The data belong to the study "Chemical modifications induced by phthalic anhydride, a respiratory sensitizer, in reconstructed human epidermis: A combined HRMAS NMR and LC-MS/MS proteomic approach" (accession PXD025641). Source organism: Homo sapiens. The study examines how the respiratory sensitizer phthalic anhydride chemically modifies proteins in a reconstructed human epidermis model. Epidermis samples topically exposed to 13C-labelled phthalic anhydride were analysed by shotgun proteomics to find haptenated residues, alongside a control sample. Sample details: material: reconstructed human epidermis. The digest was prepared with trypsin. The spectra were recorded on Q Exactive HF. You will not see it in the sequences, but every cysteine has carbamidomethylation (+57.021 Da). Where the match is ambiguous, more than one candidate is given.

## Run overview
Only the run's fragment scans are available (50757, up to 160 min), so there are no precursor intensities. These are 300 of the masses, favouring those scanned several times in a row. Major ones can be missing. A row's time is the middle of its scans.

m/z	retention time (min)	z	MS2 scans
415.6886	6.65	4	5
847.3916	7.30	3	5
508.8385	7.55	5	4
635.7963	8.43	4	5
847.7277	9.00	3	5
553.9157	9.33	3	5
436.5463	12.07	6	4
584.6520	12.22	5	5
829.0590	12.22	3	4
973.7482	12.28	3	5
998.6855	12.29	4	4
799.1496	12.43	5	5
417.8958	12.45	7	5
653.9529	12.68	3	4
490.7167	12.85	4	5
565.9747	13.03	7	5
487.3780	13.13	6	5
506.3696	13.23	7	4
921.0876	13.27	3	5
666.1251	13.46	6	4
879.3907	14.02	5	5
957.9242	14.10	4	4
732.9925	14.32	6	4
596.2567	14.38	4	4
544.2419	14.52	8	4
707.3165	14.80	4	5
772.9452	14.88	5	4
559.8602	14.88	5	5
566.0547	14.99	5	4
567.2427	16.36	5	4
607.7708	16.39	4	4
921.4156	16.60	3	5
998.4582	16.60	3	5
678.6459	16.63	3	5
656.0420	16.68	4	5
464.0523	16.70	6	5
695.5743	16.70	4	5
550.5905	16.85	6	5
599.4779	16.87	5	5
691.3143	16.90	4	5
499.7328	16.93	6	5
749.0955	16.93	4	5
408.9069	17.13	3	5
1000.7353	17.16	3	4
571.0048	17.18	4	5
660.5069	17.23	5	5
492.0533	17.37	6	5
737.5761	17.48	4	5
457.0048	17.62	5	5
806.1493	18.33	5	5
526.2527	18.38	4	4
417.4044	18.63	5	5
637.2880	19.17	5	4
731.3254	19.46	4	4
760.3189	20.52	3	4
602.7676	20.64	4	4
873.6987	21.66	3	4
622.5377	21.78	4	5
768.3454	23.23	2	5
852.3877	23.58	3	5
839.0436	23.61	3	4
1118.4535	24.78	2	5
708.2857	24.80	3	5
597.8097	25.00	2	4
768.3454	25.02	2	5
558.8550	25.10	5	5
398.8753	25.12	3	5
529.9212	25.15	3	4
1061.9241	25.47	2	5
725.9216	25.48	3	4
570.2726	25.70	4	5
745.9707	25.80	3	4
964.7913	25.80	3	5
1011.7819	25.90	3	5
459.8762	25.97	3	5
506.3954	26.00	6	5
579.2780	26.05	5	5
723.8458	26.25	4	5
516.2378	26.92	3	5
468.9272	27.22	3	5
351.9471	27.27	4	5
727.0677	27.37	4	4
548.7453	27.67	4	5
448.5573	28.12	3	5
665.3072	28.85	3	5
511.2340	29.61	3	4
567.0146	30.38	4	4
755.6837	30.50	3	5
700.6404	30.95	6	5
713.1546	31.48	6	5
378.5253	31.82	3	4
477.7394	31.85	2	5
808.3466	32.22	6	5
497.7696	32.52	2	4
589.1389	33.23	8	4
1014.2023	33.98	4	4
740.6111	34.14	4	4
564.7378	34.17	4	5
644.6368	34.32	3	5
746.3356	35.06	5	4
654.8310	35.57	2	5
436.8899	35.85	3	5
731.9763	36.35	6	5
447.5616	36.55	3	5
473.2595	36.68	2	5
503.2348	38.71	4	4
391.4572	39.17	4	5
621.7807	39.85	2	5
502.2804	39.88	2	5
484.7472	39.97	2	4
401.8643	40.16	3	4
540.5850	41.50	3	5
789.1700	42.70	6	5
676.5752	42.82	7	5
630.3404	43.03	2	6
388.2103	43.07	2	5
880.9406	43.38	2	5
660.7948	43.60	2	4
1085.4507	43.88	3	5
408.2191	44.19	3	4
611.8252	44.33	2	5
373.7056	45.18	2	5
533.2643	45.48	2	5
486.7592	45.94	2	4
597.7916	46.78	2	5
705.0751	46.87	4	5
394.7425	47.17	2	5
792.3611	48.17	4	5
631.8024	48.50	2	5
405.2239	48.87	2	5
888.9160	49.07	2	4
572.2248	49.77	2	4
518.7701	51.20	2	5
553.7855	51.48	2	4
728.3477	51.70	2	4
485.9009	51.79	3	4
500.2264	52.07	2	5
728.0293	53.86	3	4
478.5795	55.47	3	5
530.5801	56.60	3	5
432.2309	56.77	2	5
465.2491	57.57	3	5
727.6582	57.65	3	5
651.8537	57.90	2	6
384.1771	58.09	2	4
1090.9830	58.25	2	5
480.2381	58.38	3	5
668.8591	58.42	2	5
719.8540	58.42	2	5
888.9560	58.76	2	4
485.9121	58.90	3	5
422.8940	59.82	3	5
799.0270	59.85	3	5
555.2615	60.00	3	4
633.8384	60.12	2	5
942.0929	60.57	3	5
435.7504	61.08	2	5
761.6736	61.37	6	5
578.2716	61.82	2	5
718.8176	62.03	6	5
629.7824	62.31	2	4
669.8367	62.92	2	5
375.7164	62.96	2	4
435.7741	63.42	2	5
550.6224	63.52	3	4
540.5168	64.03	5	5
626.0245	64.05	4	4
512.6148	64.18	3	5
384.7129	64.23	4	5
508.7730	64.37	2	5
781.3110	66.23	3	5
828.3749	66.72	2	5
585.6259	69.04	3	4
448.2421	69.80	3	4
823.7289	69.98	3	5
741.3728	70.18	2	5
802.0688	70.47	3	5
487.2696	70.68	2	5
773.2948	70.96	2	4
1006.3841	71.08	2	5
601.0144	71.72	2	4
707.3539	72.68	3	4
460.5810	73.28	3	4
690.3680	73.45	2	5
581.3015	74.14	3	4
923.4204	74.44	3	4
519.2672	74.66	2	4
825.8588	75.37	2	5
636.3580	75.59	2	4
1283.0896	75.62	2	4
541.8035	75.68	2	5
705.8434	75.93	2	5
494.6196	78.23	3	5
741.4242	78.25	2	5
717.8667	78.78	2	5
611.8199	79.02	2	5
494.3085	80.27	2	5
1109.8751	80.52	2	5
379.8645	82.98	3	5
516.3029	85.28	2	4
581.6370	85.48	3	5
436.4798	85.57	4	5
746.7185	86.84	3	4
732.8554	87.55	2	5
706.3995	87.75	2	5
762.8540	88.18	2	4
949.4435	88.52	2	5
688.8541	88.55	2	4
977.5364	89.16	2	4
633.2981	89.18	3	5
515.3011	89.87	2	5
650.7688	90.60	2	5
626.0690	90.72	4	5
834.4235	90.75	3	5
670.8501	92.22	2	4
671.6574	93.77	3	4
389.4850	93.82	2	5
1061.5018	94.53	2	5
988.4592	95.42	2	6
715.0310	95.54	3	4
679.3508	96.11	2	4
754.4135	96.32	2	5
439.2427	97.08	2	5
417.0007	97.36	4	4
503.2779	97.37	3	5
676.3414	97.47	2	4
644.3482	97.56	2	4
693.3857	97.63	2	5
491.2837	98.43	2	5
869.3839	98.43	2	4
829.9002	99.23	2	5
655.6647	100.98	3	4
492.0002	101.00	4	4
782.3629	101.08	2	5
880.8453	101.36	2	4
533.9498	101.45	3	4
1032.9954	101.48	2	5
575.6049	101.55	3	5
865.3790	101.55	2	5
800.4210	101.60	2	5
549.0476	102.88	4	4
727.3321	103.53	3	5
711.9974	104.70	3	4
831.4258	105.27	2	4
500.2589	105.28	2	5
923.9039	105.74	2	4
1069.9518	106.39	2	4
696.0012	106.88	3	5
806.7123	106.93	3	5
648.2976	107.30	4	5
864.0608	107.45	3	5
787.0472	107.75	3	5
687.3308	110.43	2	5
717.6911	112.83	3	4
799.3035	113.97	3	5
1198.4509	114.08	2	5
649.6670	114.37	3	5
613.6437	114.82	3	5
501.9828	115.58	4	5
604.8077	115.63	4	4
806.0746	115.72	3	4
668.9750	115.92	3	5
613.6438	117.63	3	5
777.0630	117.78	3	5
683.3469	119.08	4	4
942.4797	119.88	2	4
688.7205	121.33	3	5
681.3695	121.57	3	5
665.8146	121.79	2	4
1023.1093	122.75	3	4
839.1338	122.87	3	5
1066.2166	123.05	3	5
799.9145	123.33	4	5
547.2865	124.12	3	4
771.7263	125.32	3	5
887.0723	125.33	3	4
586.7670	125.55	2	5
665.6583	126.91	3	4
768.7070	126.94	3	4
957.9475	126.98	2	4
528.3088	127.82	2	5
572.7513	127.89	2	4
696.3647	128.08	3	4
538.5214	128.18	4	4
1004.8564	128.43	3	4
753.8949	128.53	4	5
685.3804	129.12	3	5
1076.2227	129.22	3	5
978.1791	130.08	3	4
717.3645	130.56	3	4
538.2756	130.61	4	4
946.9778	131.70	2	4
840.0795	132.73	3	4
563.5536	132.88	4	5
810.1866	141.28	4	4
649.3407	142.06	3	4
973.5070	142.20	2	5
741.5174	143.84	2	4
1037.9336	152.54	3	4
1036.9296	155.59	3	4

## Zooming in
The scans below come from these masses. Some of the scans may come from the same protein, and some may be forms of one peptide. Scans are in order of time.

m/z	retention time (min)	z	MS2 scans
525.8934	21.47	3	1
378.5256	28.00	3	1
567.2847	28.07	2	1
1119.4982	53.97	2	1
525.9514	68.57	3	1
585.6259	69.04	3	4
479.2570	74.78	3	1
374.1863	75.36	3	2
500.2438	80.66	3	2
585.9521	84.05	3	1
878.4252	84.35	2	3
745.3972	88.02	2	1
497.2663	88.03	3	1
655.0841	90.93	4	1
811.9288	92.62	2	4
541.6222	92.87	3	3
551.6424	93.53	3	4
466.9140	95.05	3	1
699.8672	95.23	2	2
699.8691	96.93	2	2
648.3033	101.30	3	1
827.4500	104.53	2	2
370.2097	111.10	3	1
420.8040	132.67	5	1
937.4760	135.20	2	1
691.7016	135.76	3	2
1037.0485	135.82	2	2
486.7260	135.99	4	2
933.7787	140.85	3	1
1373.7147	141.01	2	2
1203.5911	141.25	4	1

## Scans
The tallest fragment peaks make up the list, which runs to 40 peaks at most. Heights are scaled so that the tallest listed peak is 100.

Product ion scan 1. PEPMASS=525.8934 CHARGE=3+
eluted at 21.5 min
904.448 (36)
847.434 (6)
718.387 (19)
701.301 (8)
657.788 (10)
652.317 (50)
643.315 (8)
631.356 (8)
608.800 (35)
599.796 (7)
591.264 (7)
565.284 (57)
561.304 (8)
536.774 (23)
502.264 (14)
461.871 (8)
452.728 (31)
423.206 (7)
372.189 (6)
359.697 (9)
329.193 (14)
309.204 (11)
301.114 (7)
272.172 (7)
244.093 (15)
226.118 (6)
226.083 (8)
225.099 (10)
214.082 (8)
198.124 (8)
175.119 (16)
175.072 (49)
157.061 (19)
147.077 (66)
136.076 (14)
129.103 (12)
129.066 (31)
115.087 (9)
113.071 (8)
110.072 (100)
Matches:
- SSSSGS(ph)VGESSSKGPR [secure]
From: Keratin, type I cytoskeletal 10 (KRT10, P13645) (or a close relative)
Assignments: a2 (147.077), b2-H2O (157.061), b2 (175.072), y1 (175.119), b3-H2O (244.093), y2 (272.172), y3 (329.193), y7++ (359.697), y9++ (452.728), y10++ (502.264), y11-H3PO4++ (536.774), y12-H3PO4++ (565.284), y13-H3PO4++ (608.800), y6 (631.356), y14-H3PO4++ (652.317), y13++ (657.788), y14++ (701.301), y7 (718.387), y8 (847.434), y9 (904.448)

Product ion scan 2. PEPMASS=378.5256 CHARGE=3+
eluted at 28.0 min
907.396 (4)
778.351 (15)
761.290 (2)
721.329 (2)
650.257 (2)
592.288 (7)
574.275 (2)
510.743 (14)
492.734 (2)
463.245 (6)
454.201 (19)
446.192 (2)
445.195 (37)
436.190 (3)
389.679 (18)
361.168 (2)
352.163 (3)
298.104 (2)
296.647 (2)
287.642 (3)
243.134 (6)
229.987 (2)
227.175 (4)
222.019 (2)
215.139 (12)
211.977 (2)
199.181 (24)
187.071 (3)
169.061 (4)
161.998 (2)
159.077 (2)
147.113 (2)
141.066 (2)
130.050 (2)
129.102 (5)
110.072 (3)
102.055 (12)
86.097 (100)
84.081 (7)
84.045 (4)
Matches:
- ILQDDLTCR [favoured]
From: Prolow-density lipoprotein receptor-related protein 1 (LRP1, Q07954), if the peptide is right
Assignments: Imm-Q-NH3 (84.045), Imm-L/I (86.097), a2 (199.181), LT internal (215.139), b2 (227.175), y7-H2O++ (445.195), y7++ (454.201), y8++ (510.743), y7 (907.396)

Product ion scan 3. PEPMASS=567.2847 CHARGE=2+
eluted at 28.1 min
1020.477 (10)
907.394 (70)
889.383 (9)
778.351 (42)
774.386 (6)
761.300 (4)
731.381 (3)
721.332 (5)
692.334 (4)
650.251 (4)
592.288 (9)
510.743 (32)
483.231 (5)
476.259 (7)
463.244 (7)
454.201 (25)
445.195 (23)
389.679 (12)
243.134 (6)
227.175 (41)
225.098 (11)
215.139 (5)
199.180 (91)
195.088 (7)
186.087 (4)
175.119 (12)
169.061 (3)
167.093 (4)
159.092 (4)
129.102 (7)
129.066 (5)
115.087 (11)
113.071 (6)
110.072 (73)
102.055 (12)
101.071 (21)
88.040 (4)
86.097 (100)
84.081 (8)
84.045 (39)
Matches:
- ILQDDLTCR [probable]
From: Prolow-density lipoprotein receptor-related protein 1 (LRP1, Q07954)
Assignments: Imm-Q-NH3 (84.045), Imm-L/I (86.097), Imm-D (88.040), Imm-Q (101.071), y1 (175.119), a2 (199.180), LT internal (215.139), b2 (227.175), y7-H2O++ (445.195), y7++ (454.201), y8++ (510.743), y7-H2O (889.383), y7 (907.394), y8 (1020.477)

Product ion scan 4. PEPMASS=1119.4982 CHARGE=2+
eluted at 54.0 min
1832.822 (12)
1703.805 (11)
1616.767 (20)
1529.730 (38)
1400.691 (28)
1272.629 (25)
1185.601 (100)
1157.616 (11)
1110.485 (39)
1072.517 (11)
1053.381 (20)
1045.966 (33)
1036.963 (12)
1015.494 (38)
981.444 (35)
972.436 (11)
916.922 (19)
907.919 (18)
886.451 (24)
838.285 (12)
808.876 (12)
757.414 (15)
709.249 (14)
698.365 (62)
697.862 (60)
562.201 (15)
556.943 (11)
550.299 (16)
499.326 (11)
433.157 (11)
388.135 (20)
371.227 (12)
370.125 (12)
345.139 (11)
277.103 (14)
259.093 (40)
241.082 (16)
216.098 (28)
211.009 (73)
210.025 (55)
Matches:
- KLEKEEEEGISQESSEEEQ(deam) [secure]
From: High mobility group protein HMG-I/HMG-Y (HMGA1, P17096)
Assignments: SQ internal (216.098), y2-H2O (259.093), y2 (277.103), SQE internal (345.139), b3 (371.227), y3-H2O (388.135), ESSE internal (433.157), b4 (499.326), y6 (709.249), b6 (757.414), b14++ (808.876), y7 (838.285), b7 (886.451), b16-H2O++ (907.919), b16++ (916.922), b17-H2O++ (972.436), b17++ (981.444), b8 (1015.494), b18-H2O++ (1036.963), b18++ (1045.966), y9 (1053.381), b9 (1072.517), precursor-H2O++ (1110.485), b10 (1185.601), b11 (1272.629), b12 (1400.691), b13 (1529.730), b14 (1616.767), b15 (1703.805), b16 (1832.822)

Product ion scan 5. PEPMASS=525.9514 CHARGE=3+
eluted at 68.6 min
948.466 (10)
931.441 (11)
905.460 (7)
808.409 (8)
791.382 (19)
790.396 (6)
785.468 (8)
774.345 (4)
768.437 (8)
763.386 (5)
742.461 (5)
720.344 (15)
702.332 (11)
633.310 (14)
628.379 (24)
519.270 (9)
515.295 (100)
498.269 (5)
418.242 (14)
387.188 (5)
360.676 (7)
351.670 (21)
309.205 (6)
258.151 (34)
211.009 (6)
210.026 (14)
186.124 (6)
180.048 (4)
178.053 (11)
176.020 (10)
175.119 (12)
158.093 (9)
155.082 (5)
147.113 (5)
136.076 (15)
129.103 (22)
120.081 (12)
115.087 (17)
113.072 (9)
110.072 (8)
Matches:
- RGFSANSAR(cit)LPGVSR [probable]
From: Keratin, type II cytoskeletal 6A (KRT6A, P02538) (or a close relative)
Assignments: Imm-F (120.081), PG internal (155.082), y1-NH3 (158.093), y1 (175.119), y5++ (258.151), b7-H2O++ (351.670), b7++ (360.676), b8-H2O++ (387.188), y4 (418.242), y5-NH3 (498.269), y5 (515.295), b5 (519.270), y6 (628.379), b6 (633.310), b7-H2O (702.332), b7 (720.344), a8 (763.386), y7-NH3 (768.437), y7 (785.468), b8 (791.382), b9-NH3 (931.441), b9 (948.466)

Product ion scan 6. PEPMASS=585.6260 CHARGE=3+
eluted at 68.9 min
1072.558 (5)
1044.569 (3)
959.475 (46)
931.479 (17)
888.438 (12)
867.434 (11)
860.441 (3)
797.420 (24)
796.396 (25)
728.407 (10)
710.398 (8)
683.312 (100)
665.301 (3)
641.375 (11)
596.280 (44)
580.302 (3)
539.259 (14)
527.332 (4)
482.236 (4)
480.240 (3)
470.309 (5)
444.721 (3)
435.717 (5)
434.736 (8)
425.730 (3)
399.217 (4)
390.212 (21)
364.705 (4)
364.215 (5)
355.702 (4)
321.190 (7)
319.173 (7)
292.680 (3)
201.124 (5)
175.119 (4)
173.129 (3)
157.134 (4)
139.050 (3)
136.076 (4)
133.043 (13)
Matches:
- RISIGGGSCAISGGYGSR [secure]
From: Keratin, type II cytoskeletal 6A (KRT6A, P02538) (or a close relative)
Assignments: Imm-C(cam) (133.043), Imm-Y (136.076), IS-CO internal (173.129), y1 (175.119), IS internal (201.124), b6++ (292.680), y3 (319.173), b7++ (321.190), b8-H2O++ (355.702), b8++ (364.705), b9-H2O++ (435.717), b9++ (444.721), b4 (470.309), b10++ (480.240), y4 (482.236), b5 (527.332), y5 (539.259), b12++ (580.302), y6 (596.280), b7 (641.375), y7-H2O (665.301), y7 (683.312), b8-H2O (710.398), b8 (728.407), y8 (796.396), a9 (860.441), y9 (867.434), b9 (888.438), a10 (931.479), b10 (959.475), a11 (1044.569), b11 (1072.558)

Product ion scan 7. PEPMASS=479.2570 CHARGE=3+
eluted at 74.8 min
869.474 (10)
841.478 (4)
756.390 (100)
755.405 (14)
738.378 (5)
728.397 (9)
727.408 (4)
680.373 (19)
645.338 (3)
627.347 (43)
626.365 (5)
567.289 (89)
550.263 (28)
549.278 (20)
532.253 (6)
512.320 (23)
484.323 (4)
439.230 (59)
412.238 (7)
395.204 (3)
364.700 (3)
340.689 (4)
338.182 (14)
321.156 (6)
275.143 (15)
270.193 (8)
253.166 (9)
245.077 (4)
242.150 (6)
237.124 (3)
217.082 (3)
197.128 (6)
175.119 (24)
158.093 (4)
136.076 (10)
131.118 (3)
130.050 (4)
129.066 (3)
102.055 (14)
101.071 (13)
Matches:
- QLKAWEWRYR [favoured]
From: Ankyrin repeat and fibronectin type-III domain-containing protein 1 (ANKFN1, Q8N957), if the peptide is right
Assignments: a1 (101.071), Imm-E (102.055), Imm-Y (136.076), y1-NH3 (158.093), y1 (175.119), b2 (242.150), y2-NH3 (321.156), y2 (338.182), y4++ (340.689), y9-H2O++ (645.338), y4 (680.373), b6 (756.390)

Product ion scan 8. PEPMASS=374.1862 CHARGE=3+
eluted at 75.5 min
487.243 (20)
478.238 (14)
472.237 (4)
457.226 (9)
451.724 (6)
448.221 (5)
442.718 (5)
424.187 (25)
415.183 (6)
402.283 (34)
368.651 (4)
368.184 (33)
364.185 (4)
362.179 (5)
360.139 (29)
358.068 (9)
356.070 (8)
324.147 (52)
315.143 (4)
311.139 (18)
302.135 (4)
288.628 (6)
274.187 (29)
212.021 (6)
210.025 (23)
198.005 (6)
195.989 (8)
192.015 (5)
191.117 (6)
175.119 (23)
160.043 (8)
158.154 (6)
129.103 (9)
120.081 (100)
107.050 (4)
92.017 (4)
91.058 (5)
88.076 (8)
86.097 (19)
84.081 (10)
Matches:
- FASFIDKVR + a calcium ion in place of two protons (+37.947 Da) (site open) [probable]
From: Keratin, type II cytoskeletal 6A (KRT6A, P02538) (or a close relative)
Assignments: Imm-K-NH3 (84.081), Imm-L/I (86.097), Imm-F (120.081), y1 (175.119), a2 (191.117), y2 (274.187), precursor-H2O+++ (368.184), y3 (402.283), b7-H2O++ (415.183), b7++ (424.187), y7-H2O++ (442.718), y7++ (451.724), y8-H2O++ (478.238), y8++ (487.243)

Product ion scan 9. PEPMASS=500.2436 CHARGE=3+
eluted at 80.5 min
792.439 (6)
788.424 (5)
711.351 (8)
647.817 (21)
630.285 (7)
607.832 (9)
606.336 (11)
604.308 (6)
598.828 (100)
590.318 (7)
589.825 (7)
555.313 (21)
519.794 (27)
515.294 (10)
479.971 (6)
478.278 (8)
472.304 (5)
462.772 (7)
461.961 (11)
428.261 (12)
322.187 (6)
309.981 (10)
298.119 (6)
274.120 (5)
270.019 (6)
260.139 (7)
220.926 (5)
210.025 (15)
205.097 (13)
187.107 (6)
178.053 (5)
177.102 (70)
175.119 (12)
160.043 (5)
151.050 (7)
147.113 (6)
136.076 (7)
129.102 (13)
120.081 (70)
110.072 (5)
Matches:
- GFSANS(ph)ARLPGVSR [secure]
From: Keratin, type II cytoskeletal 6A (KRT6A, P02538) (or a close relative)
Assignments: Imm-F (120.081), y1 (175.119), a2 (177.102), VS internal (187.107), b2 (205.097), b3-H2O (274.120), y8++ (428.261), y9-H3PO4++ (462.772), y5 (515.294), y10-H3PO4++ (519.794), y11-H3PO4++ (555.313), y12-H3PO4++ (598.828), y12++ (647.817)

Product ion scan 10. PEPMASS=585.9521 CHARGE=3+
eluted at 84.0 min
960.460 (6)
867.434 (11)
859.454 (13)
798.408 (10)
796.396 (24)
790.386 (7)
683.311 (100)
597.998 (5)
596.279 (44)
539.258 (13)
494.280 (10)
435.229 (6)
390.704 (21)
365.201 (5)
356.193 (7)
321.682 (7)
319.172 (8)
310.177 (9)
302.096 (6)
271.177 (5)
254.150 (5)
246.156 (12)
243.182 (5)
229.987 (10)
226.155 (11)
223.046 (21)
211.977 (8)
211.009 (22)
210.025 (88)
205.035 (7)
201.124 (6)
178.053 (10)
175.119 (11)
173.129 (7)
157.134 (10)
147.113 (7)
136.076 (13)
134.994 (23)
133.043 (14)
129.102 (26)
Compared with scan 6, the neutral mass is about 0.98 Da heavier. The peaks in common include scan 6's y1, y3, y5, y6, y7, y8 and y9. Shifted by that mass, divided by the ion's charge: scan 6's b7++ to 321.682, b8++ to 365.201, b10 to 960.460.
Matches:
- R(cit)ISIGGGSCAISGGYGSR [probable]
From: Keratin, type II cytoskeletal 6A (KRT6A, P02538) (or a close relative)
Assignments: Imm-C(cam) (133.043), Imm-Y (136.076), IS-CO internal (173.129), y1 (175.119), IS internal (201.124), a2 (243.182), b2-NH3 (254.150), b2 (271.177), y3 (319.172), b7++ (321.682), b8-H2O++ (356.193), b8++ (365.201), y5 (539.258), y6 (596.279), y7 (683.311), y8 (796.396), y9 (867.434), b10 (960.460)

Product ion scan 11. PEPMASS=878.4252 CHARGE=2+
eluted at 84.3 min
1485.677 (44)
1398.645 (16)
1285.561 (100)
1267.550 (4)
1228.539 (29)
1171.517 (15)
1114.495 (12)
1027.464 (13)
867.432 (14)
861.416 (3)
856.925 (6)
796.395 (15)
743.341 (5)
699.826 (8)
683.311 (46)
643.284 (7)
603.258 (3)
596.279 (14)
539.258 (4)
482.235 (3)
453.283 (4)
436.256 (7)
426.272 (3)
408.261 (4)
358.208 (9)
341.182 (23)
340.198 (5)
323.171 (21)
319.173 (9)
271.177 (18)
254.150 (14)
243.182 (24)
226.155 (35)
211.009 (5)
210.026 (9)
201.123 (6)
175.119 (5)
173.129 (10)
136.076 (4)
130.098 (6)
The same neutral mass as scan 10, at another charge and at about the same time. Recurring here: scan 10's b2, y1, y3, y5, y6, y7, y8 and y9.
Matches:
- R(cit)ISIGGGSCAISGGYGSR [probable]
From: Keratin, type II cytoskeletal 6A (KRT6A, P02538) (or a close relative)
Assignments: a1 (130.098), Imm-Y (136.076), IS-CO internal (173.129), y1 (175.119), IS internal (201.123), a2 (243.182), b2-NH3 (254.150), b2 (271.177), y3 (319.173), b3-H2O (340.198), b3-NH3 (341.182), b3 (358.208), b4-H2O (453.283), y4 (482.235), y5 (539.258), y6 (596.279), y14++ (643.284), y7 (683.311), y15++ (699.826), y16++ (743.341), y8 (796.395), y9 (867.432), y10 (1027.464), y11 (1114.495), y12 (1171.517), y13 (1228.539), y14-H2O (1267.550), y14 (1285.561), y15 (1398.645), y16 (1485.677)

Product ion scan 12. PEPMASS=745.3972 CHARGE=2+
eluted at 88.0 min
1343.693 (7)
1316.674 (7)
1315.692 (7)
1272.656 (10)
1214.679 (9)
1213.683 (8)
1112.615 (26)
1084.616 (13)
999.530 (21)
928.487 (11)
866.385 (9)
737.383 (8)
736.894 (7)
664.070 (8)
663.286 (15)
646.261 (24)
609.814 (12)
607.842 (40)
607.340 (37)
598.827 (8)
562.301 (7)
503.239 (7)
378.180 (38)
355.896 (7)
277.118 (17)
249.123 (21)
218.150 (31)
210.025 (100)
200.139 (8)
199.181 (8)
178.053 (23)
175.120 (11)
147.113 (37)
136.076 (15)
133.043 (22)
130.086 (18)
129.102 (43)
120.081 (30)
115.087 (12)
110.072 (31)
Matches:
- FEPVRGLEAICAK [secure]
From: Delta(24)-sterol reductase (DHCR24, Q15392)
Assignments: Imm-F (120.081), y1-H2O (129.102), y1-NH3 (130.086), Imm-C(cam) (133.043), y1 (147.113), y2-H2O (200.139), y2 (218.150), a2 (249.123), b2 (277.118), y3 (378.180), y5 (562.301), y11-NH3++ (598.827), y11++ (607.340), y11++ iso1 (607.842), precursor-NH3++ (736.894), b8 (928.487), b9 (999.530), a10 (1084.616), b10 (1112.615), y11 (1213.683), y11 iso1 (1214.679), b11 (1272.656), a12 (1315.692), b12 (1343.693)

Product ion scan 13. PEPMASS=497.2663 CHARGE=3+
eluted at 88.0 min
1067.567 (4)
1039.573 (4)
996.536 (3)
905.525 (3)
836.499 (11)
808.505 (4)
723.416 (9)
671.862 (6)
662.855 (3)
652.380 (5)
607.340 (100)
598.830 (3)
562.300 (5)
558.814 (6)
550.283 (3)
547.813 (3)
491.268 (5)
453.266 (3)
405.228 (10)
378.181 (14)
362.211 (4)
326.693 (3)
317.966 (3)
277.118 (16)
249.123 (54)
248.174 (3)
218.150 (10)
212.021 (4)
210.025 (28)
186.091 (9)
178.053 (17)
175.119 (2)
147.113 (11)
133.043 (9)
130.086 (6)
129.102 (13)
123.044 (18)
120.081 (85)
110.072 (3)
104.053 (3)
Same neutral mass as scan 12, at another charge and at about the same time. Recurring here: scan 12's b2, y1, y2, y3, y5 and y11++.
Matches:
- FEPVRGLEAICAK [secure]
From: Delta(24)-sterol reductase (DHCR24, Q15392)
Assignments: Imm-F (120.081), y1-H2O (129.102), y1-NH3 (130.086), Imm-C(cam) (133.043), y1 (147.113), y2 (218.150), a2 (249.123), b2 (277.118), y3 (378.181), y11+++ (405.228), y4 (491.268), y10++ (558.814), y5 (562.300), y11-NH3++ (598.830), y11++ (607.340), PVRGLE internal (652.380), y12-H2O++ (662.855), y12++ (671.862)

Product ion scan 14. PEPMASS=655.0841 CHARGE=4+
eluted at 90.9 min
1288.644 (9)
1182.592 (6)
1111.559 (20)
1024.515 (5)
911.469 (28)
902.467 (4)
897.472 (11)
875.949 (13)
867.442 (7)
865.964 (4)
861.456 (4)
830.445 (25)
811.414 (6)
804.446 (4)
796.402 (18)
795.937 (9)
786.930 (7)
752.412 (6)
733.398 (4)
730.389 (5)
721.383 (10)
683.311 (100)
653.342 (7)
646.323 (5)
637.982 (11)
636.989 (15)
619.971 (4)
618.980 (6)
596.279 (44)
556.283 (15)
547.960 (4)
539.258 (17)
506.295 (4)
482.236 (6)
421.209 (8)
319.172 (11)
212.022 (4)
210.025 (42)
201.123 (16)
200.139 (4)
Compared with scan 6, this peptide measures about 862.45 Da heavier. Shared peaks include that scan's y3, y4, y5, y6, y7 and y8. Shifted by that mass, divided by the ion's charge: scan 6's b7++ to 752.412 (b16++ here), b8++ to 795.937 (b17++ here), b9++ to 875.949 (b18++ here), b10++ to 911.469 (b19++ here).
Matches:
- SLYGLGGSKRISIGGGSCAISGGYGSR [probable]
From: Keratin, type II cytoskeletal 6A (KRT6A, P02538) (or a close relative)
Assignments: b2 (201.123), y3 (319.172), b4 (421.209), y4 (482.236), y5 (539.258), y6 (596.279), y7 (683.311), b16++ (752.412), b17-H2O++ (786.930), b17++ (795.937), y8 (796.402), b18++ (875.949), b19-H2O++ (902.467), b19++ (911.469)

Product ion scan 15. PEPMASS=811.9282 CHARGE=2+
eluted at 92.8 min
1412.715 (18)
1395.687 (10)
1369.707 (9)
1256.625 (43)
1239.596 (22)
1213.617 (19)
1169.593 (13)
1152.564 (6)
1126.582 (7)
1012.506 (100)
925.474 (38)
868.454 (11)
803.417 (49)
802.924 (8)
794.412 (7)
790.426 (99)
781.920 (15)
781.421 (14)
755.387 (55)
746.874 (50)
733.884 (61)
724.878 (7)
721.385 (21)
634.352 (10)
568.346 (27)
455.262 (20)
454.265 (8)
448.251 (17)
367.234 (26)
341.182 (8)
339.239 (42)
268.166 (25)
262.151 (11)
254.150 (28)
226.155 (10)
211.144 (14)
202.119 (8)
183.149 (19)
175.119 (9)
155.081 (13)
Matches:
- LPGVSR(cit)SGFSSVSVSR [probable]
From: Keratin, type II cytoskeletal 6A (KRT6A, P02538) (or a close relative)
Assignments: PG internal (155.081), y1 (175.119), a2 (183.149), b2 (211.144), PGV internal (254.150), y2 (262.151), b3 (268.166), a4 (339.239), PGVS internal (341.182), b4 (367.234), y4 (448.251), b5 (454.265), y6 (634.352), y7 (721.385), b15++ (724.878), y15-NH3++ (746.874), y15++ (755.387), precursor-H2O++ (802.924), precursor-NH3++ (803.417), y8 (868.454), y9 (925.474), y10 (1012.506), y11-NH3 (1152.564), y11 (1169.593), y12-NH3 (1239.596), y12 (1256.625), y14-NH3 (1395.687), y14 (1412.715)

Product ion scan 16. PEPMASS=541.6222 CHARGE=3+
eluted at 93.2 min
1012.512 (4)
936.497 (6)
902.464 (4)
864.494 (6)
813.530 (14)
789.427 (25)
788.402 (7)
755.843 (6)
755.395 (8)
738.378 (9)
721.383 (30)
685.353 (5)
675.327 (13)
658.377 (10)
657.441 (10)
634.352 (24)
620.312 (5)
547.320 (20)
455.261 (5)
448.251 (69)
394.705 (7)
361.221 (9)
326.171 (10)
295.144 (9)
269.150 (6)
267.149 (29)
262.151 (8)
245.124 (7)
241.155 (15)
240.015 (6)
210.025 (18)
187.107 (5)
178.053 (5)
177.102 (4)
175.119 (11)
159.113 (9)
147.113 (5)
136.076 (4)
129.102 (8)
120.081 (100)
The same neutral mass as scan 15, at another charge and at about the same time. Recurring here: that scan's y1, y2, y4, y6, y7 and y10.
Matches:
- LPGVSR(cit)SGFSSVSVSR [favoured]
From: Keratin, type II cytoskeletal 6A (KRT6A, P02538) (or a close relative), if the peptide is right
Assignments: Imm-F (120.081), VS-CO internal (159.113), y1 (175.119), VS internal (187.107), y2-NH3 (245.124), y2 (262.151), y3 (361.221), y4 (448.251), y5 (547.320), y6 (634.352), y7 (721.383), b8-NH3 (738.378), y10 (1012.512)

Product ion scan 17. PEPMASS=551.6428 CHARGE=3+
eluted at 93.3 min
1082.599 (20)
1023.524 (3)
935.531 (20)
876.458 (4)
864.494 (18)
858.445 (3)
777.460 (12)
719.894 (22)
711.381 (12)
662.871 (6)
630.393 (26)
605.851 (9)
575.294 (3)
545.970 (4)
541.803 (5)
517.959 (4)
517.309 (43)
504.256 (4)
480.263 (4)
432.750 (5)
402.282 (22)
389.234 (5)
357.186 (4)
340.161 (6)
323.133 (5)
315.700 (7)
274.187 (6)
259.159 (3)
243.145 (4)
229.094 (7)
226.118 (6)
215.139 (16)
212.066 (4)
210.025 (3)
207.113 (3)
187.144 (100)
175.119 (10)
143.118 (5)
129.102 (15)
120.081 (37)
Against scan 8, the neutral mass is about 532.37 Da heavier. Recurring here: scan 8's y1, y2 and y3.
Matches:
- TLNNKFASFIDKVR [secure]
From: Keratin, type II cytoskeletal 6A (KRT6A, P02538) (or a close relative)
Assignments: Imm-F (120.081), y1 (175.119), a2 (187.144), b2 (215.139), NN internal (229.094), NK internal (243.145), y4++ (259.159), y2 (274.187), y5++ (315.700), NNK internal (357.186), y6++ (389.234), y3 (402.282), y7++ (432.750), y12+++ (480.263), NNKF internal (504.256), y4 (517.309), y13+++ (517.959), y9++ (541.803), precursor-NH3+++ (545.970), y10++ (605.851), y5 (630.393), y11++ (662.871), y12-NH3++ (711.381), y12++ (719.894), y6 (777.460), b8-H2O (858.445), y7 (864.494), b8 (876.458), y8 (935.531), b9 (1023.524), y9 (1082.599)

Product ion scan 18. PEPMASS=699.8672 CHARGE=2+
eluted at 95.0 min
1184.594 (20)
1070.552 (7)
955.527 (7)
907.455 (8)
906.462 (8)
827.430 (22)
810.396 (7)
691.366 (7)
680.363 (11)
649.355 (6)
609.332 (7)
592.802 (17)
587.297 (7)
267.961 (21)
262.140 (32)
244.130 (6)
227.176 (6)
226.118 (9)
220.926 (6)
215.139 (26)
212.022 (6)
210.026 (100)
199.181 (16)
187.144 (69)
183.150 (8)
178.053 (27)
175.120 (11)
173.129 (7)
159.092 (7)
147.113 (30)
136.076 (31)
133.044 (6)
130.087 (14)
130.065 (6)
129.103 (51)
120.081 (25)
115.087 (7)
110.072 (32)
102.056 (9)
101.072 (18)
Matches:
- TLNN(deam)KFASFIDK [probable]
From: Keratin, type II cytoskeletal 6A (KRT6A, P02538) (or a close relative)
Assignments: Imm-F (120.081), y1-H2O (129.103), y1-NH3 (130.087), y1 (147.113), a2 (187.144), b2 (215.139), y2-H2O (244.130), y2 (262.140), y10++ (592.802), y6 (680.363), y7 (827.430), y8 (955.527), y9 (1070.552), y10 (1184.594)

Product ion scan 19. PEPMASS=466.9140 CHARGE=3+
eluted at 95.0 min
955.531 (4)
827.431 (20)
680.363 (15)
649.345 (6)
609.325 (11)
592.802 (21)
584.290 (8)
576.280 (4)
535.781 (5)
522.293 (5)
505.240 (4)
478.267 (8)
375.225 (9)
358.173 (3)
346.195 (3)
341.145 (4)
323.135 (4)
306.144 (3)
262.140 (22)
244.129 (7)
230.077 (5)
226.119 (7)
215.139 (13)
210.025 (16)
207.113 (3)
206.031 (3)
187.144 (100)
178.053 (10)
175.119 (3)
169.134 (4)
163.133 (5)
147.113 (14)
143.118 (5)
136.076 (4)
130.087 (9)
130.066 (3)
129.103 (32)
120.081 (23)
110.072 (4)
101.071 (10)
Same neutral mass as scan 18, in a different charge state and at about the same time. Recurring here: that scan's b2, y1, y2, y6, y7, y8 and y10++.
Matches:
- TLNN(deam)KFASFIDK [probable]
- TLN(deam)NKFASFIDK [outside chance]
From: Keratin, type II cytoskeletal 6A (KRT6A, P02538) (or a close relative)
Assignments (best match): Imm-F (120.081), y1-H2O (129.103), y1-NH3 (130.087), y1 (147.113), a2 (187.144), b2 (215.139), NN(deam) internal (230.077), y2-H2O (244.129), y2 (262.140), FAS internal (306.144), NN(deam)K internal (358.173), y3 (375.225), y8++ (478.267), NN(deam)KF internal (505.240), y4 (522.293), y9++ (535.781), y10-NH3++ (584.290), y10++ (592.802), y5 (609.325), y11++ (649.345), y6 (680.363), y7 (827.431), y8 (955.531)

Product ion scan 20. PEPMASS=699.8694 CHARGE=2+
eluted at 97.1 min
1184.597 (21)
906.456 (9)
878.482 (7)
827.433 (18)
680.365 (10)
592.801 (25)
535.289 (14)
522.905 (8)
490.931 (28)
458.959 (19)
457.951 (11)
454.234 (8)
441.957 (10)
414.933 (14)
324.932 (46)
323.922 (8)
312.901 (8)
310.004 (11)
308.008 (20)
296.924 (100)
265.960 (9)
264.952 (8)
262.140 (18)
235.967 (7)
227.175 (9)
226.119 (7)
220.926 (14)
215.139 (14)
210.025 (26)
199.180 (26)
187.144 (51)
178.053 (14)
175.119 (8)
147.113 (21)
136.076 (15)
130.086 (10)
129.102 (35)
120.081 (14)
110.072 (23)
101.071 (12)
The same neutral mass as scan 19, in a different charge state, but 2 min later. A modification may sit on another residue here, which would move the fragments between the two sites. Recurring here: scan 19's b2, y1, y2, y6, y7 and y10++.
Matches:
- TLN(deam)NKFASFIDK [probable]
- TLNN(deam)KFASFIDK [outside chance]
From: Keratin, type II cytoskeletal 6A (KRT6A, P02538) (or a close relative)
Assignments (best match): Imm-F (120.081), y1-H2O (129.102), y1-NH3 (130.086), y1 (147.113), a2 (187.144), b2 (215.139), y2 (262.140), y9++ (535.289), y10++ (592.801), y6 (680.365), y7 (827.433), y10 (1184.597)

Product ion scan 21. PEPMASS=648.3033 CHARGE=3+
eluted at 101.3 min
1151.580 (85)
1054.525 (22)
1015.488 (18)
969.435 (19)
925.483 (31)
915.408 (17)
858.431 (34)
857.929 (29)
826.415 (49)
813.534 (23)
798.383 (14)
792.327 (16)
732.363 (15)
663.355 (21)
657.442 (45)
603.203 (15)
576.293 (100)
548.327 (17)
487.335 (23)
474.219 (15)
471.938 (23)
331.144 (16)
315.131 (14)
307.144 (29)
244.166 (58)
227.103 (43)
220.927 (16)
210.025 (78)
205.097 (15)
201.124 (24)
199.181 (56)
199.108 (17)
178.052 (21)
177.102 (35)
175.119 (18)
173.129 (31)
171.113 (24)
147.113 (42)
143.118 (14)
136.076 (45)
Matches:
- LGCQDAFPEVYDKICK [secure]
From: Delta(24)-sterol reductase (DHCR24, Q15392)
Assignments: Imm-Y (136.076), a2 (143.118), y1 (147.113), b2 (171.113), PE-CO internal (199.108), PE internal (227.103), y2 (307.144), QDA internal (315.131), b3 (331.144), y4 (548.327), y9++ (576.293), y5 (663.355), y13-NH3++ (798.383), y6 (826.415), y15++ (915.408), y7 (925.483), y8 (1054.525), y9 (1151.580)

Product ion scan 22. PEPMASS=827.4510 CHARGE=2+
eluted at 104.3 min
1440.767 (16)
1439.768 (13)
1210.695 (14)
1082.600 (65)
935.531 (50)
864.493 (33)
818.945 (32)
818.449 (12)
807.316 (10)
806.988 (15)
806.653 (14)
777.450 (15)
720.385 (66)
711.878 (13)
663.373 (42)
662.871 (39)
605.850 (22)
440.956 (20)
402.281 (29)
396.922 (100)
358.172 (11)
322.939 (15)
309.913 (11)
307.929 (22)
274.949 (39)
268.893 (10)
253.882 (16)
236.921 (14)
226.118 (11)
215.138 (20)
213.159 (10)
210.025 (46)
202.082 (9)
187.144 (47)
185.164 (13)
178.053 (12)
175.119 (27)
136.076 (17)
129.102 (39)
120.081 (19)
Relative to scan 17, the neutral mass is about 0.98 Da heavier. Recurring here: scan 17's b2, y1, y3, y7, y8, y9, y10++ and y11++. Shifted by that mass, divided by the ion's charge: scan 17's y12++ to 720.385.
Matches:
- TLN(deam)NKFASFIDKVR [probable]
- TLNN(deam)KFASFIDKVR [outside chance]
From: Keratin, type II cytoskeletal 6A (KRT6A, P02538) (or a close relative)
Assignments (best match): Imm-F (120.081), y1 (175.119), a2 (187.144), b2 (215.138), N(deam)NK internal (358.172), y3 (402.281), y10++ (605.850), y11++ (662.871), y11++ iso1 (663.373), y12-NH3++ (711.878), y12++ (720.385), precursor-H2O++ (818.449), precursor-NH3++ (818.945), y7 (864.493), y8 (935.531), y9 (1082.600), y10 (1210.695), y12 (1439.768), y12 iso1 (1440.767)

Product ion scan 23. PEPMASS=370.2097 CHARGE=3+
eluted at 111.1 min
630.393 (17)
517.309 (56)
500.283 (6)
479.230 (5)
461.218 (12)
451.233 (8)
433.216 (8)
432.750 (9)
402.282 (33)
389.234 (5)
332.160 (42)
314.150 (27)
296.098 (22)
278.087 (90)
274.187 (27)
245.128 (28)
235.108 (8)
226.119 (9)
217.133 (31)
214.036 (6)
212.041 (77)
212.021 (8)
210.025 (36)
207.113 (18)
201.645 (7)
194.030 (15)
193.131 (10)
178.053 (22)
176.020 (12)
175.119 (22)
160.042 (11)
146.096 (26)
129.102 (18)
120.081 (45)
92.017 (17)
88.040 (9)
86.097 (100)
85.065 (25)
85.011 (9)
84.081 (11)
Compared with scan 8, the neutral mass is about 11.93 Da lighter. Shared peaks include that scan's y1, y2 and y3.
Matches:
- (+26)-FASFIDKVR [probable]
From: Keratin, type II cytoskeletal 6A (KRT6A, P02538) (or a close relative)
Assignments: Imm-K-NH3 (84.081), Imm-L/I (86.097), Imm-D (88.040), Imm-F (120.081), a1 (146.096), y1 (175.119), y3-NH3++ (193.131), y3++ (201.645), SF-CO internal (207.113), a2 (217.133), SF internal (235.108), b2 (245.128), y2 (274.187), b3-H2O (314.150), b3 (332.160), y6++ (389.234), y3 (402.282), y7++ (432.750), a4 (451.233), b4-H2O (461.218), b4 (479.230), y4-NH3 (500.283), y4 (517.309), y5 (630.393)

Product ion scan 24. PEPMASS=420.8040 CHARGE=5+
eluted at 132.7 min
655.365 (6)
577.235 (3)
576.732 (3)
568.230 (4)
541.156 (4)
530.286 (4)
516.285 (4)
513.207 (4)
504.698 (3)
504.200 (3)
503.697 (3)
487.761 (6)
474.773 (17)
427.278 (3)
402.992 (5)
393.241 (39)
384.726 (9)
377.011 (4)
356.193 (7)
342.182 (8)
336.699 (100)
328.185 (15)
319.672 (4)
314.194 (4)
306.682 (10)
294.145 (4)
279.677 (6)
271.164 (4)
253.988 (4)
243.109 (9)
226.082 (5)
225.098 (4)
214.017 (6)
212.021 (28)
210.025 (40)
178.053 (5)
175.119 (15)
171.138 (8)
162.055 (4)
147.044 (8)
Matches:
- QNLEPLFEQYINNLRR + an iron(III) ion in place of three protons (+52.911 Da) (site open) [uncertain]
From: Keratin, type II cytoskeletal 6A (KRT6A, P02538) (or a close relative), if the peptide is right
Assignments: y1 (175.119), b2-H2O (225.098), b2-NH3 (226.082), b2 (243.109), y4-NH3++ (271.164), y4++ (279.677), y2-NH3 (314.194), y5-NH3++ (328.185), y5++ (336.699), b3 (356.193), y6-NH3++ (384.726), y6++ (393.241), y3-NH3 (427.278), y7++ (474.773), y8-NH3++ (530.286), y5-NH3 (655.365)

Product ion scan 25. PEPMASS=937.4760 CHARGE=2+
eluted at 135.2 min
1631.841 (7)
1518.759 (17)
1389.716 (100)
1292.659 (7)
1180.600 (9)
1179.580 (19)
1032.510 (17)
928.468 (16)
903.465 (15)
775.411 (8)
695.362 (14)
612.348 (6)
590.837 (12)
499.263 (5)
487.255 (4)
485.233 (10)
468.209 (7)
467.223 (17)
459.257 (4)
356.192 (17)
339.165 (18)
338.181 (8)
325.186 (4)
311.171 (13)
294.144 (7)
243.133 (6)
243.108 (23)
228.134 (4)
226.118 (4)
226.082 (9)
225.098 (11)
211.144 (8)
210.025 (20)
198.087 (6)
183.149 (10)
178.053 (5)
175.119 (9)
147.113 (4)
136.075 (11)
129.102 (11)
Matches:
- QNLEPLFEQYINN(-nh3)LR [outside chance]
- QNLEPLFEQYIN(-nh3)NLR [outside chance]
From: Keratin, type II cytoskeletal 6A (KRT6A, P02538) (or a close relative), if the peptide is right
Assignments (best match): Imm-Y (136.075), y1 (175.119), PL-CO internal (183.149), PL internal (211.144), b2-H2O (225.098), b2-NH3 (226.082), NL internal (228.134), b2 (243.108), LE internal (243.133), b3-H2O (338.181), b3-NH3 (339.165), b3 (356.192), b4-H2O (467.223), b4-NH3 (468.209), b4 (485.233), EPLF internal (487.255), y4 (499.263), y5 (612.348), b6 (695.362), y6 (775.411), y7 (903.465), precursor-H2O++ (928.468), y8 (1032.510), y9 (1179.580), y10 (1292.659), y11 (1389.716), y12 (1518.759), y13 (1631.841)

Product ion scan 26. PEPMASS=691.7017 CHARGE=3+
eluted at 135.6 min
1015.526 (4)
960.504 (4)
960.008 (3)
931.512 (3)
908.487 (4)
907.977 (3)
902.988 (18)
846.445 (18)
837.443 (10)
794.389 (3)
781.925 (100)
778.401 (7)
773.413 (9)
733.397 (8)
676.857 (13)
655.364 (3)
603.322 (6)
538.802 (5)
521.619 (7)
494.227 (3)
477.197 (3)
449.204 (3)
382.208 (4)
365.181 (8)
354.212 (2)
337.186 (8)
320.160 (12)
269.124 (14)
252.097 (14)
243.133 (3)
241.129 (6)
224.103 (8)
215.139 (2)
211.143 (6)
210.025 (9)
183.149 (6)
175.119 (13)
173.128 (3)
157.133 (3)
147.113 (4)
Matches:
- (+26)-QNLEPLFEQYINNLRR [probable]
From: Keratin, type II cytoskeletal 6A (KRT6A, P02538) (or a close relative)
Assignments: y1 (175.119), PL-CO internal (183.149), PL internal (211.143), LE-CO internal (215.139), a2 (241.129), LE internal (243.133), b2-NH3 (252.097), b2 (269.124), a3 (354.212), b3-NH3 (365.181), b3 (382.208), b4-NH3 (494.227), y8++ (538.802), y9++ (603.322), y5-NH3 (655.364), y10++ (676.857), y11++ (733.397), y12-NH3++ (773.413), y12++ (781.925), y13-H2O++ (837.443), y13++ (846.445), y14++ (902.988), y7-NH3 (931.512), y15++ (960.008), y15++ iso1 (960.504)

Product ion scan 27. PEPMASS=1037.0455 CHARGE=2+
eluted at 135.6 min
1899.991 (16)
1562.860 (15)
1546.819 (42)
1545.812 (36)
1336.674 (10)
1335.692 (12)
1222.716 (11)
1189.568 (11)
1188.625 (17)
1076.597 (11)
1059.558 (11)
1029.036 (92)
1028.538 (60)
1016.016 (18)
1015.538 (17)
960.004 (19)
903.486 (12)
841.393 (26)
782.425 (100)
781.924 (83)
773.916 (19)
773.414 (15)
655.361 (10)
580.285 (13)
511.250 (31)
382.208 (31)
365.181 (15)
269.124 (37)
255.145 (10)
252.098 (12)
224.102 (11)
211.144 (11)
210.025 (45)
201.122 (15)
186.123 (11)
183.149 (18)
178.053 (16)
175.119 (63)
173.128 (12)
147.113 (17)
Matches:
- (+26)-QNLEPLFEQYINNLRR [uncertain]
From: Keratin, type II cytoskeletal 6A (KRT6A, P02538) (or a close relative), if the peptide is right
Assignments: y1 (175.119), PL-CO internal (183.149), PL internal (211.144), b2-NH3 (252.098), b2 (269.124), b3-NH3 (365.181), b3 (382.208), b4 (511.250), y5-NH3 (655.361), y12-NH3++ (773.414), y12-NH3++ iso1 (773.916), y12++ (781.924), y12++ iso1 (782.425), y15++ (960.004), precursor-NH3++ (1028.538), precursor-NH3++ iso1 (1029.036), y8-NH3 (1059.558), y8 (1076.597), y12-NH3 (1545.812), y12-NH3 iso1 (1546.819)

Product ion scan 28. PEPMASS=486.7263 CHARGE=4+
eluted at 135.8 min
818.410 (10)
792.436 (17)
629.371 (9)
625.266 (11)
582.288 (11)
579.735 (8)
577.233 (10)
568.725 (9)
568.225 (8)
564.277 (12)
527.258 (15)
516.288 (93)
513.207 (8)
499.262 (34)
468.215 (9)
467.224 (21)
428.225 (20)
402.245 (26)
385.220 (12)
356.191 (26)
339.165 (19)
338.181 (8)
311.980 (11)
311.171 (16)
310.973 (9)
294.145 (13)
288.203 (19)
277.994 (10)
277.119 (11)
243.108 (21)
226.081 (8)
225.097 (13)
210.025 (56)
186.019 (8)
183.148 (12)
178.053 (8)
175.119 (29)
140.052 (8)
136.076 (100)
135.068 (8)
Matches:
- QNLEPLFEQYINNLR with an iron(III) ion in place of three protons (+52.911 Da) (unlocalised) [probable]
From: Keratin, type II cytoskeletal 6A (KRT6A, P02538) (or a close relative)
Assignments: Imm-Y (136.076), y1 (175.119), b2-H2O (225.097), b2-NH3 (226.081), b2 (243.108), y2 (288.203), b3-H2O (338.181), b3-NH3 (339.165), b3 (356.191), y3-NH3 (385.220), y3 (402.245), b4-H2O (467.224), y4-NH3 (499.262), y4 (516.288), b5-H2O (564.277), b5 (582.288), y9++ (625.266), y5 (629.371), y6 (792.436)

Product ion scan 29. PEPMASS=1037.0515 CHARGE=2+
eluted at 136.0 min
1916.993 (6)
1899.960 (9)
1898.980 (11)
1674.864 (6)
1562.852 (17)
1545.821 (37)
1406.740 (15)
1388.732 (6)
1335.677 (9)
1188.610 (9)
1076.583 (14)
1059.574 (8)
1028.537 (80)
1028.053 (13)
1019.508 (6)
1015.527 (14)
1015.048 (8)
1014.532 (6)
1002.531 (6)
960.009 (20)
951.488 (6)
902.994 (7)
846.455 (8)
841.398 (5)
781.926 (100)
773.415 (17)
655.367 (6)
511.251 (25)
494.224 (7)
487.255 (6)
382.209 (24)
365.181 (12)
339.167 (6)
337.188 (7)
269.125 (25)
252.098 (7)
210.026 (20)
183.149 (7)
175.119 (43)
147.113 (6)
Matches:
- (+26)-QNLEPLFEQYINNLRR [outside chance]
From: Keratin, type II cytoskeletal 6A (KRT6A, P02538) (or a close relative), if the peptide is right
Assignments: y1 (175.119), b2-NH3 (252.098), b2 (269.125), b3-NH3 (365.181), b3 (382.209), EPLF internal (487.255), b4-NH3 (494.224), b4 (511.251), y5-NH3 (655.367), y12-NH3++ (773.415), y12++ (781.926), y13++ (846.455), y14++ (902.994), y15-NH3++ (951.488), y15++ (960.009), precursor-H2O++ (1028.053), precursor-NH3++ (1028.537), y8-NH3 (1059.574), y8 (1076.583), y9-NH3 (1188.610), y10-NH3 (1335.677), y12-NH3 (1545.821), y12 (1562.852), y13-NH3 (1674.864), b15 (1898.980)

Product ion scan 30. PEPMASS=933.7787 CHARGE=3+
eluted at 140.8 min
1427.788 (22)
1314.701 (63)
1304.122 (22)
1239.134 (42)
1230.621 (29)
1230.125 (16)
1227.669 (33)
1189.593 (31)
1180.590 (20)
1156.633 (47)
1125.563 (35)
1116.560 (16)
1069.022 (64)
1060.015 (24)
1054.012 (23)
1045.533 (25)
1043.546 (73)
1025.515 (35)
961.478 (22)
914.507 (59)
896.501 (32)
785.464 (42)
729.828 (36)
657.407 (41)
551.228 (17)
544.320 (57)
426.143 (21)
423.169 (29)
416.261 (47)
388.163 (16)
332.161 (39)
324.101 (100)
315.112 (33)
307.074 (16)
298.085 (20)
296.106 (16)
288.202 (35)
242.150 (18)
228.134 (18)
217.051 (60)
Matches: unidentified

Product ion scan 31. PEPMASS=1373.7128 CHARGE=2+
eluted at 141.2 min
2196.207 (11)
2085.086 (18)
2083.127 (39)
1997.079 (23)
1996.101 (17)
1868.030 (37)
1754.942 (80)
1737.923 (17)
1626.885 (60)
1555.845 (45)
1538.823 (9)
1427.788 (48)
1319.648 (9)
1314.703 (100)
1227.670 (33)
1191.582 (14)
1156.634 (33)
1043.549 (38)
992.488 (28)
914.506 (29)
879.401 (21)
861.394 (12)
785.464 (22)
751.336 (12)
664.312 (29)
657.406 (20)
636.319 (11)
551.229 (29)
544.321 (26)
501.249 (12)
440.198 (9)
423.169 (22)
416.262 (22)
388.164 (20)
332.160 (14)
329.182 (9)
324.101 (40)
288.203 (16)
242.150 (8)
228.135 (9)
Matches:
- YCVQLSQIQAQISALEEQLQQIR [secure]
From: Keratin, type I cytoskeletal 10 (KRT10, P13645) (or a close relative)
Assignments: VQ internal (228.135), QL internal (242.150), y2 (288.203), b2 (324.101), QLS internal (329.182), CVQ internal (388.164), y3 (416.262), b3 (423.169), CVQL internal (501.249), y4 (544.321), b4 (551.229), a5 (636.319), y5 (657.406), b5 (664.312), y6 (785.464), b7-H2O (861.394), b7 (879.401), y7 (914.506), b8 (992.488), y8 (1043.549), y9 (1156.634), b10 (1191.582), y10 (1227.670), y11 (1314.703), b11 (1319.648), y12 (1427.788), y13-NH3 (1538.823), y13 (1555.845), y14 (1626.885), y15-NH3 (1737.923), y15 (1754.942), y16 (1868.030), y17 (1996.101), y18 (2083.127), y19 (2196.207)

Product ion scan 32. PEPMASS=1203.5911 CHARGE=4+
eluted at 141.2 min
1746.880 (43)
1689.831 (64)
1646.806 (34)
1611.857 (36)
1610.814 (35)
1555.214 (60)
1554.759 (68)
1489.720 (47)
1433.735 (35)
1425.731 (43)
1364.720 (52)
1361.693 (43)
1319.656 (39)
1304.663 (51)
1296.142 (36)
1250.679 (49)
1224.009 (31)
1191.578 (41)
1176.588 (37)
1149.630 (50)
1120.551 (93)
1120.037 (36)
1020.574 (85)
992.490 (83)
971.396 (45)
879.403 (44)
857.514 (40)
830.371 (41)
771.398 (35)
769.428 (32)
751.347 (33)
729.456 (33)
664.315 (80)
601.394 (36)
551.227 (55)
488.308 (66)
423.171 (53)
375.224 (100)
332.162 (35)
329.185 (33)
Compared with scan 31, the neutral mass is about 2064.92 Da heavier. Recurring here: scan 31's b3, b4, b5, b7, b8, b10 and b11.
Matches:
- YCVQLSQIQAQISALEEQLQQIR(cit)AETECQNTEYQQLLDIK [probable]
From: Keratin, type I cytoskeletal 10 (KRT10, P13645) (or a close relative)
Assignments: QLS internal (329.185), y3 (375.224), b3 (423.171), y4 (488.308), b4 (551.227), y5 (601.394), b5 (664.315), y6 (729.456), b6 (751.347), y7 (857.514), b7 (879.403), b8 (992.490), y8 (1020.574), b9 (1120.551), y9 (1149.630), b10 (1191.578), y10 (1250.679), y21-H2O++ (1296.142), b11 (1319.656), y22++ (1361.693), y11 (1364.720), y25++ (1554.759), y27++ (1646.806), y29++ (1746.880)

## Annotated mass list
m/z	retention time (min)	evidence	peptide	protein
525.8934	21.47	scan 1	SSSSGS(ph)VGESSSKGPR	KRT10 (or a close relative)
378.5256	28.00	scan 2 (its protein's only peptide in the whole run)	ILQDDLTCR (uncertain)	LRP1, if the peptide is right (rests on one peptide)
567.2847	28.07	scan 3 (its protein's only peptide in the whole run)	ILQDDLTCR	LRP1 (rests on one peptide)
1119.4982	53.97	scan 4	KLEKEEEEGISQESSEEEQ(deam)	HMGA1
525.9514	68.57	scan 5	RGFSANSAR(cit)LPGVSR	KRT6A (or a close relative)
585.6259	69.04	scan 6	RISIGGGSCAISGGYGSR	KRT6A (or a close relative)
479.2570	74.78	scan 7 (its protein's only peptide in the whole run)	QLKAWEWRYR (uncertain)	ANKFN1, if the peptide is right (rests on one peptide)
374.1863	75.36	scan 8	FASFIDKVR with a calcium ion in place of two protons (+37.947 Da); the site is not settled	KRT6A (or a close relative)
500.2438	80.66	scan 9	GFSANS(ph)ARLPGVSR	KRT6A (or a close relative)
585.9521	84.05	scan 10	R(cit)ISIGGGSCAISGGYGSR	KRT6A (or a close relative)
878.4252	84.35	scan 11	R(cit)ISIGGGSCAISGGYGSR	KRT6A (or a close relative)
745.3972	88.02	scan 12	FEPVRGLEAICAK	DHCR24
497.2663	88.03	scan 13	FEPVRGLEAICAK	DHCR24
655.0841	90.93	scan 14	SLYGLGGSKRISIGGGSCAISGGYGSR	KRT6A (or a close relative)
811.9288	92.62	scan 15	LPGVSR(cit)SGFSSVSVSR	KRT6A (or a close relative)
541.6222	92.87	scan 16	LPGVSR(cit)SGFSSVSVSR (uncertain)	KRT6A (or a close relative), if the peptide is right
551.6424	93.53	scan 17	TLNNKFASFIDKVR	KRT6A (or a close relative)
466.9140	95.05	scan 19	TLNN(deam)KFASFIDK (site uncertain)	KRT6A (or a close relative)
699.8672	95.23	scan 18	TLNN(deam)KFASFIDK	KRT6A (or a close relative)
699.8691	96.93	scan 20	TLN(deam)NKFASFIDK (site uncertain)	KRT6A (or a close relative)
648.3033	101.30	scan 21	LGCQDAFPEVYDKICK	DHCR24
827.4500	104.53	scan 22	TLN(deam)NKFASFIDKVR (site uncertain)	KRT6A (or a close relative)
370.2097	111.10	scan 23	(+26)-FASFIDKVR	KRT6A (or a close relative)
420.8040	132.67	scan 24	QNLEPLFEQYINNLRR and an iron(III) ion in place of three protons (+52.911 Da), position not fixed by the fragments (only a guess)	KRT6A (or a close relative), if the peptide is right
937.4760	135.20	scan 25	QNLEPLFEQYINN(-nh3)LR (only a guess)	KRT6A (or a close relative), if the peptide is right
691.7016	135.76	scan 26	(+26)-QNLEPLFEQYINNLRR	KRT6A (or a close relative)
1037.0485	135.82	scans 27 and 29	(+26)-QNLEPLFEQYINNLRR (only a guess)	KRT6A (or a close relative), if the peptide is right
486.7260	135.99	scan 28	QNLEPLFEQYINNLR with an iron(III) ion in place of three protons (+52.911 Da) (unlocalised)	KRT6A (or a close relative)
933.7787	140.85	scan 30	unknown	-
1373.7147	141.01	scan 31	YCVQLSQIQAQISALEEQLQQIR	KRT10 (or a close relative)
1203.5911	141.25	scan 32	YCVQLSQIQAQISALEEQLQQIR(cit)AETECQNTEYQQLLDIK	KRT10 (or a close relative)

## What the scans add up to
- Scans 1, 31 and 32: 3 peptides of Keratin, type I cytoskeletal 10 (KRT10, P13645). These scans cover residues 400-439 and 568-583 of its 584 residues.
- Scans 5, 6, 8, 9, 10, 11, 14, 15, 17, 18, 19, 20, 22, 23, 26 and 28: 10 peptides of Keratin, type II cytoskeletal 6A (KRT6A, P02538). These scans cover residues 16-40, 60-86, 169-182 and 208-223 of its 564 residues. 9 of the peptides could also come from a close relative. Scans 16, 24, 25, 27 and 29 may belong here too.
- Scans 12, 13 and 21: 2 peptides of Delta(24)-sterol reductase (DHCR24, Q15392). These scans cover residues 242-254 and 497-512 of its 516 residues.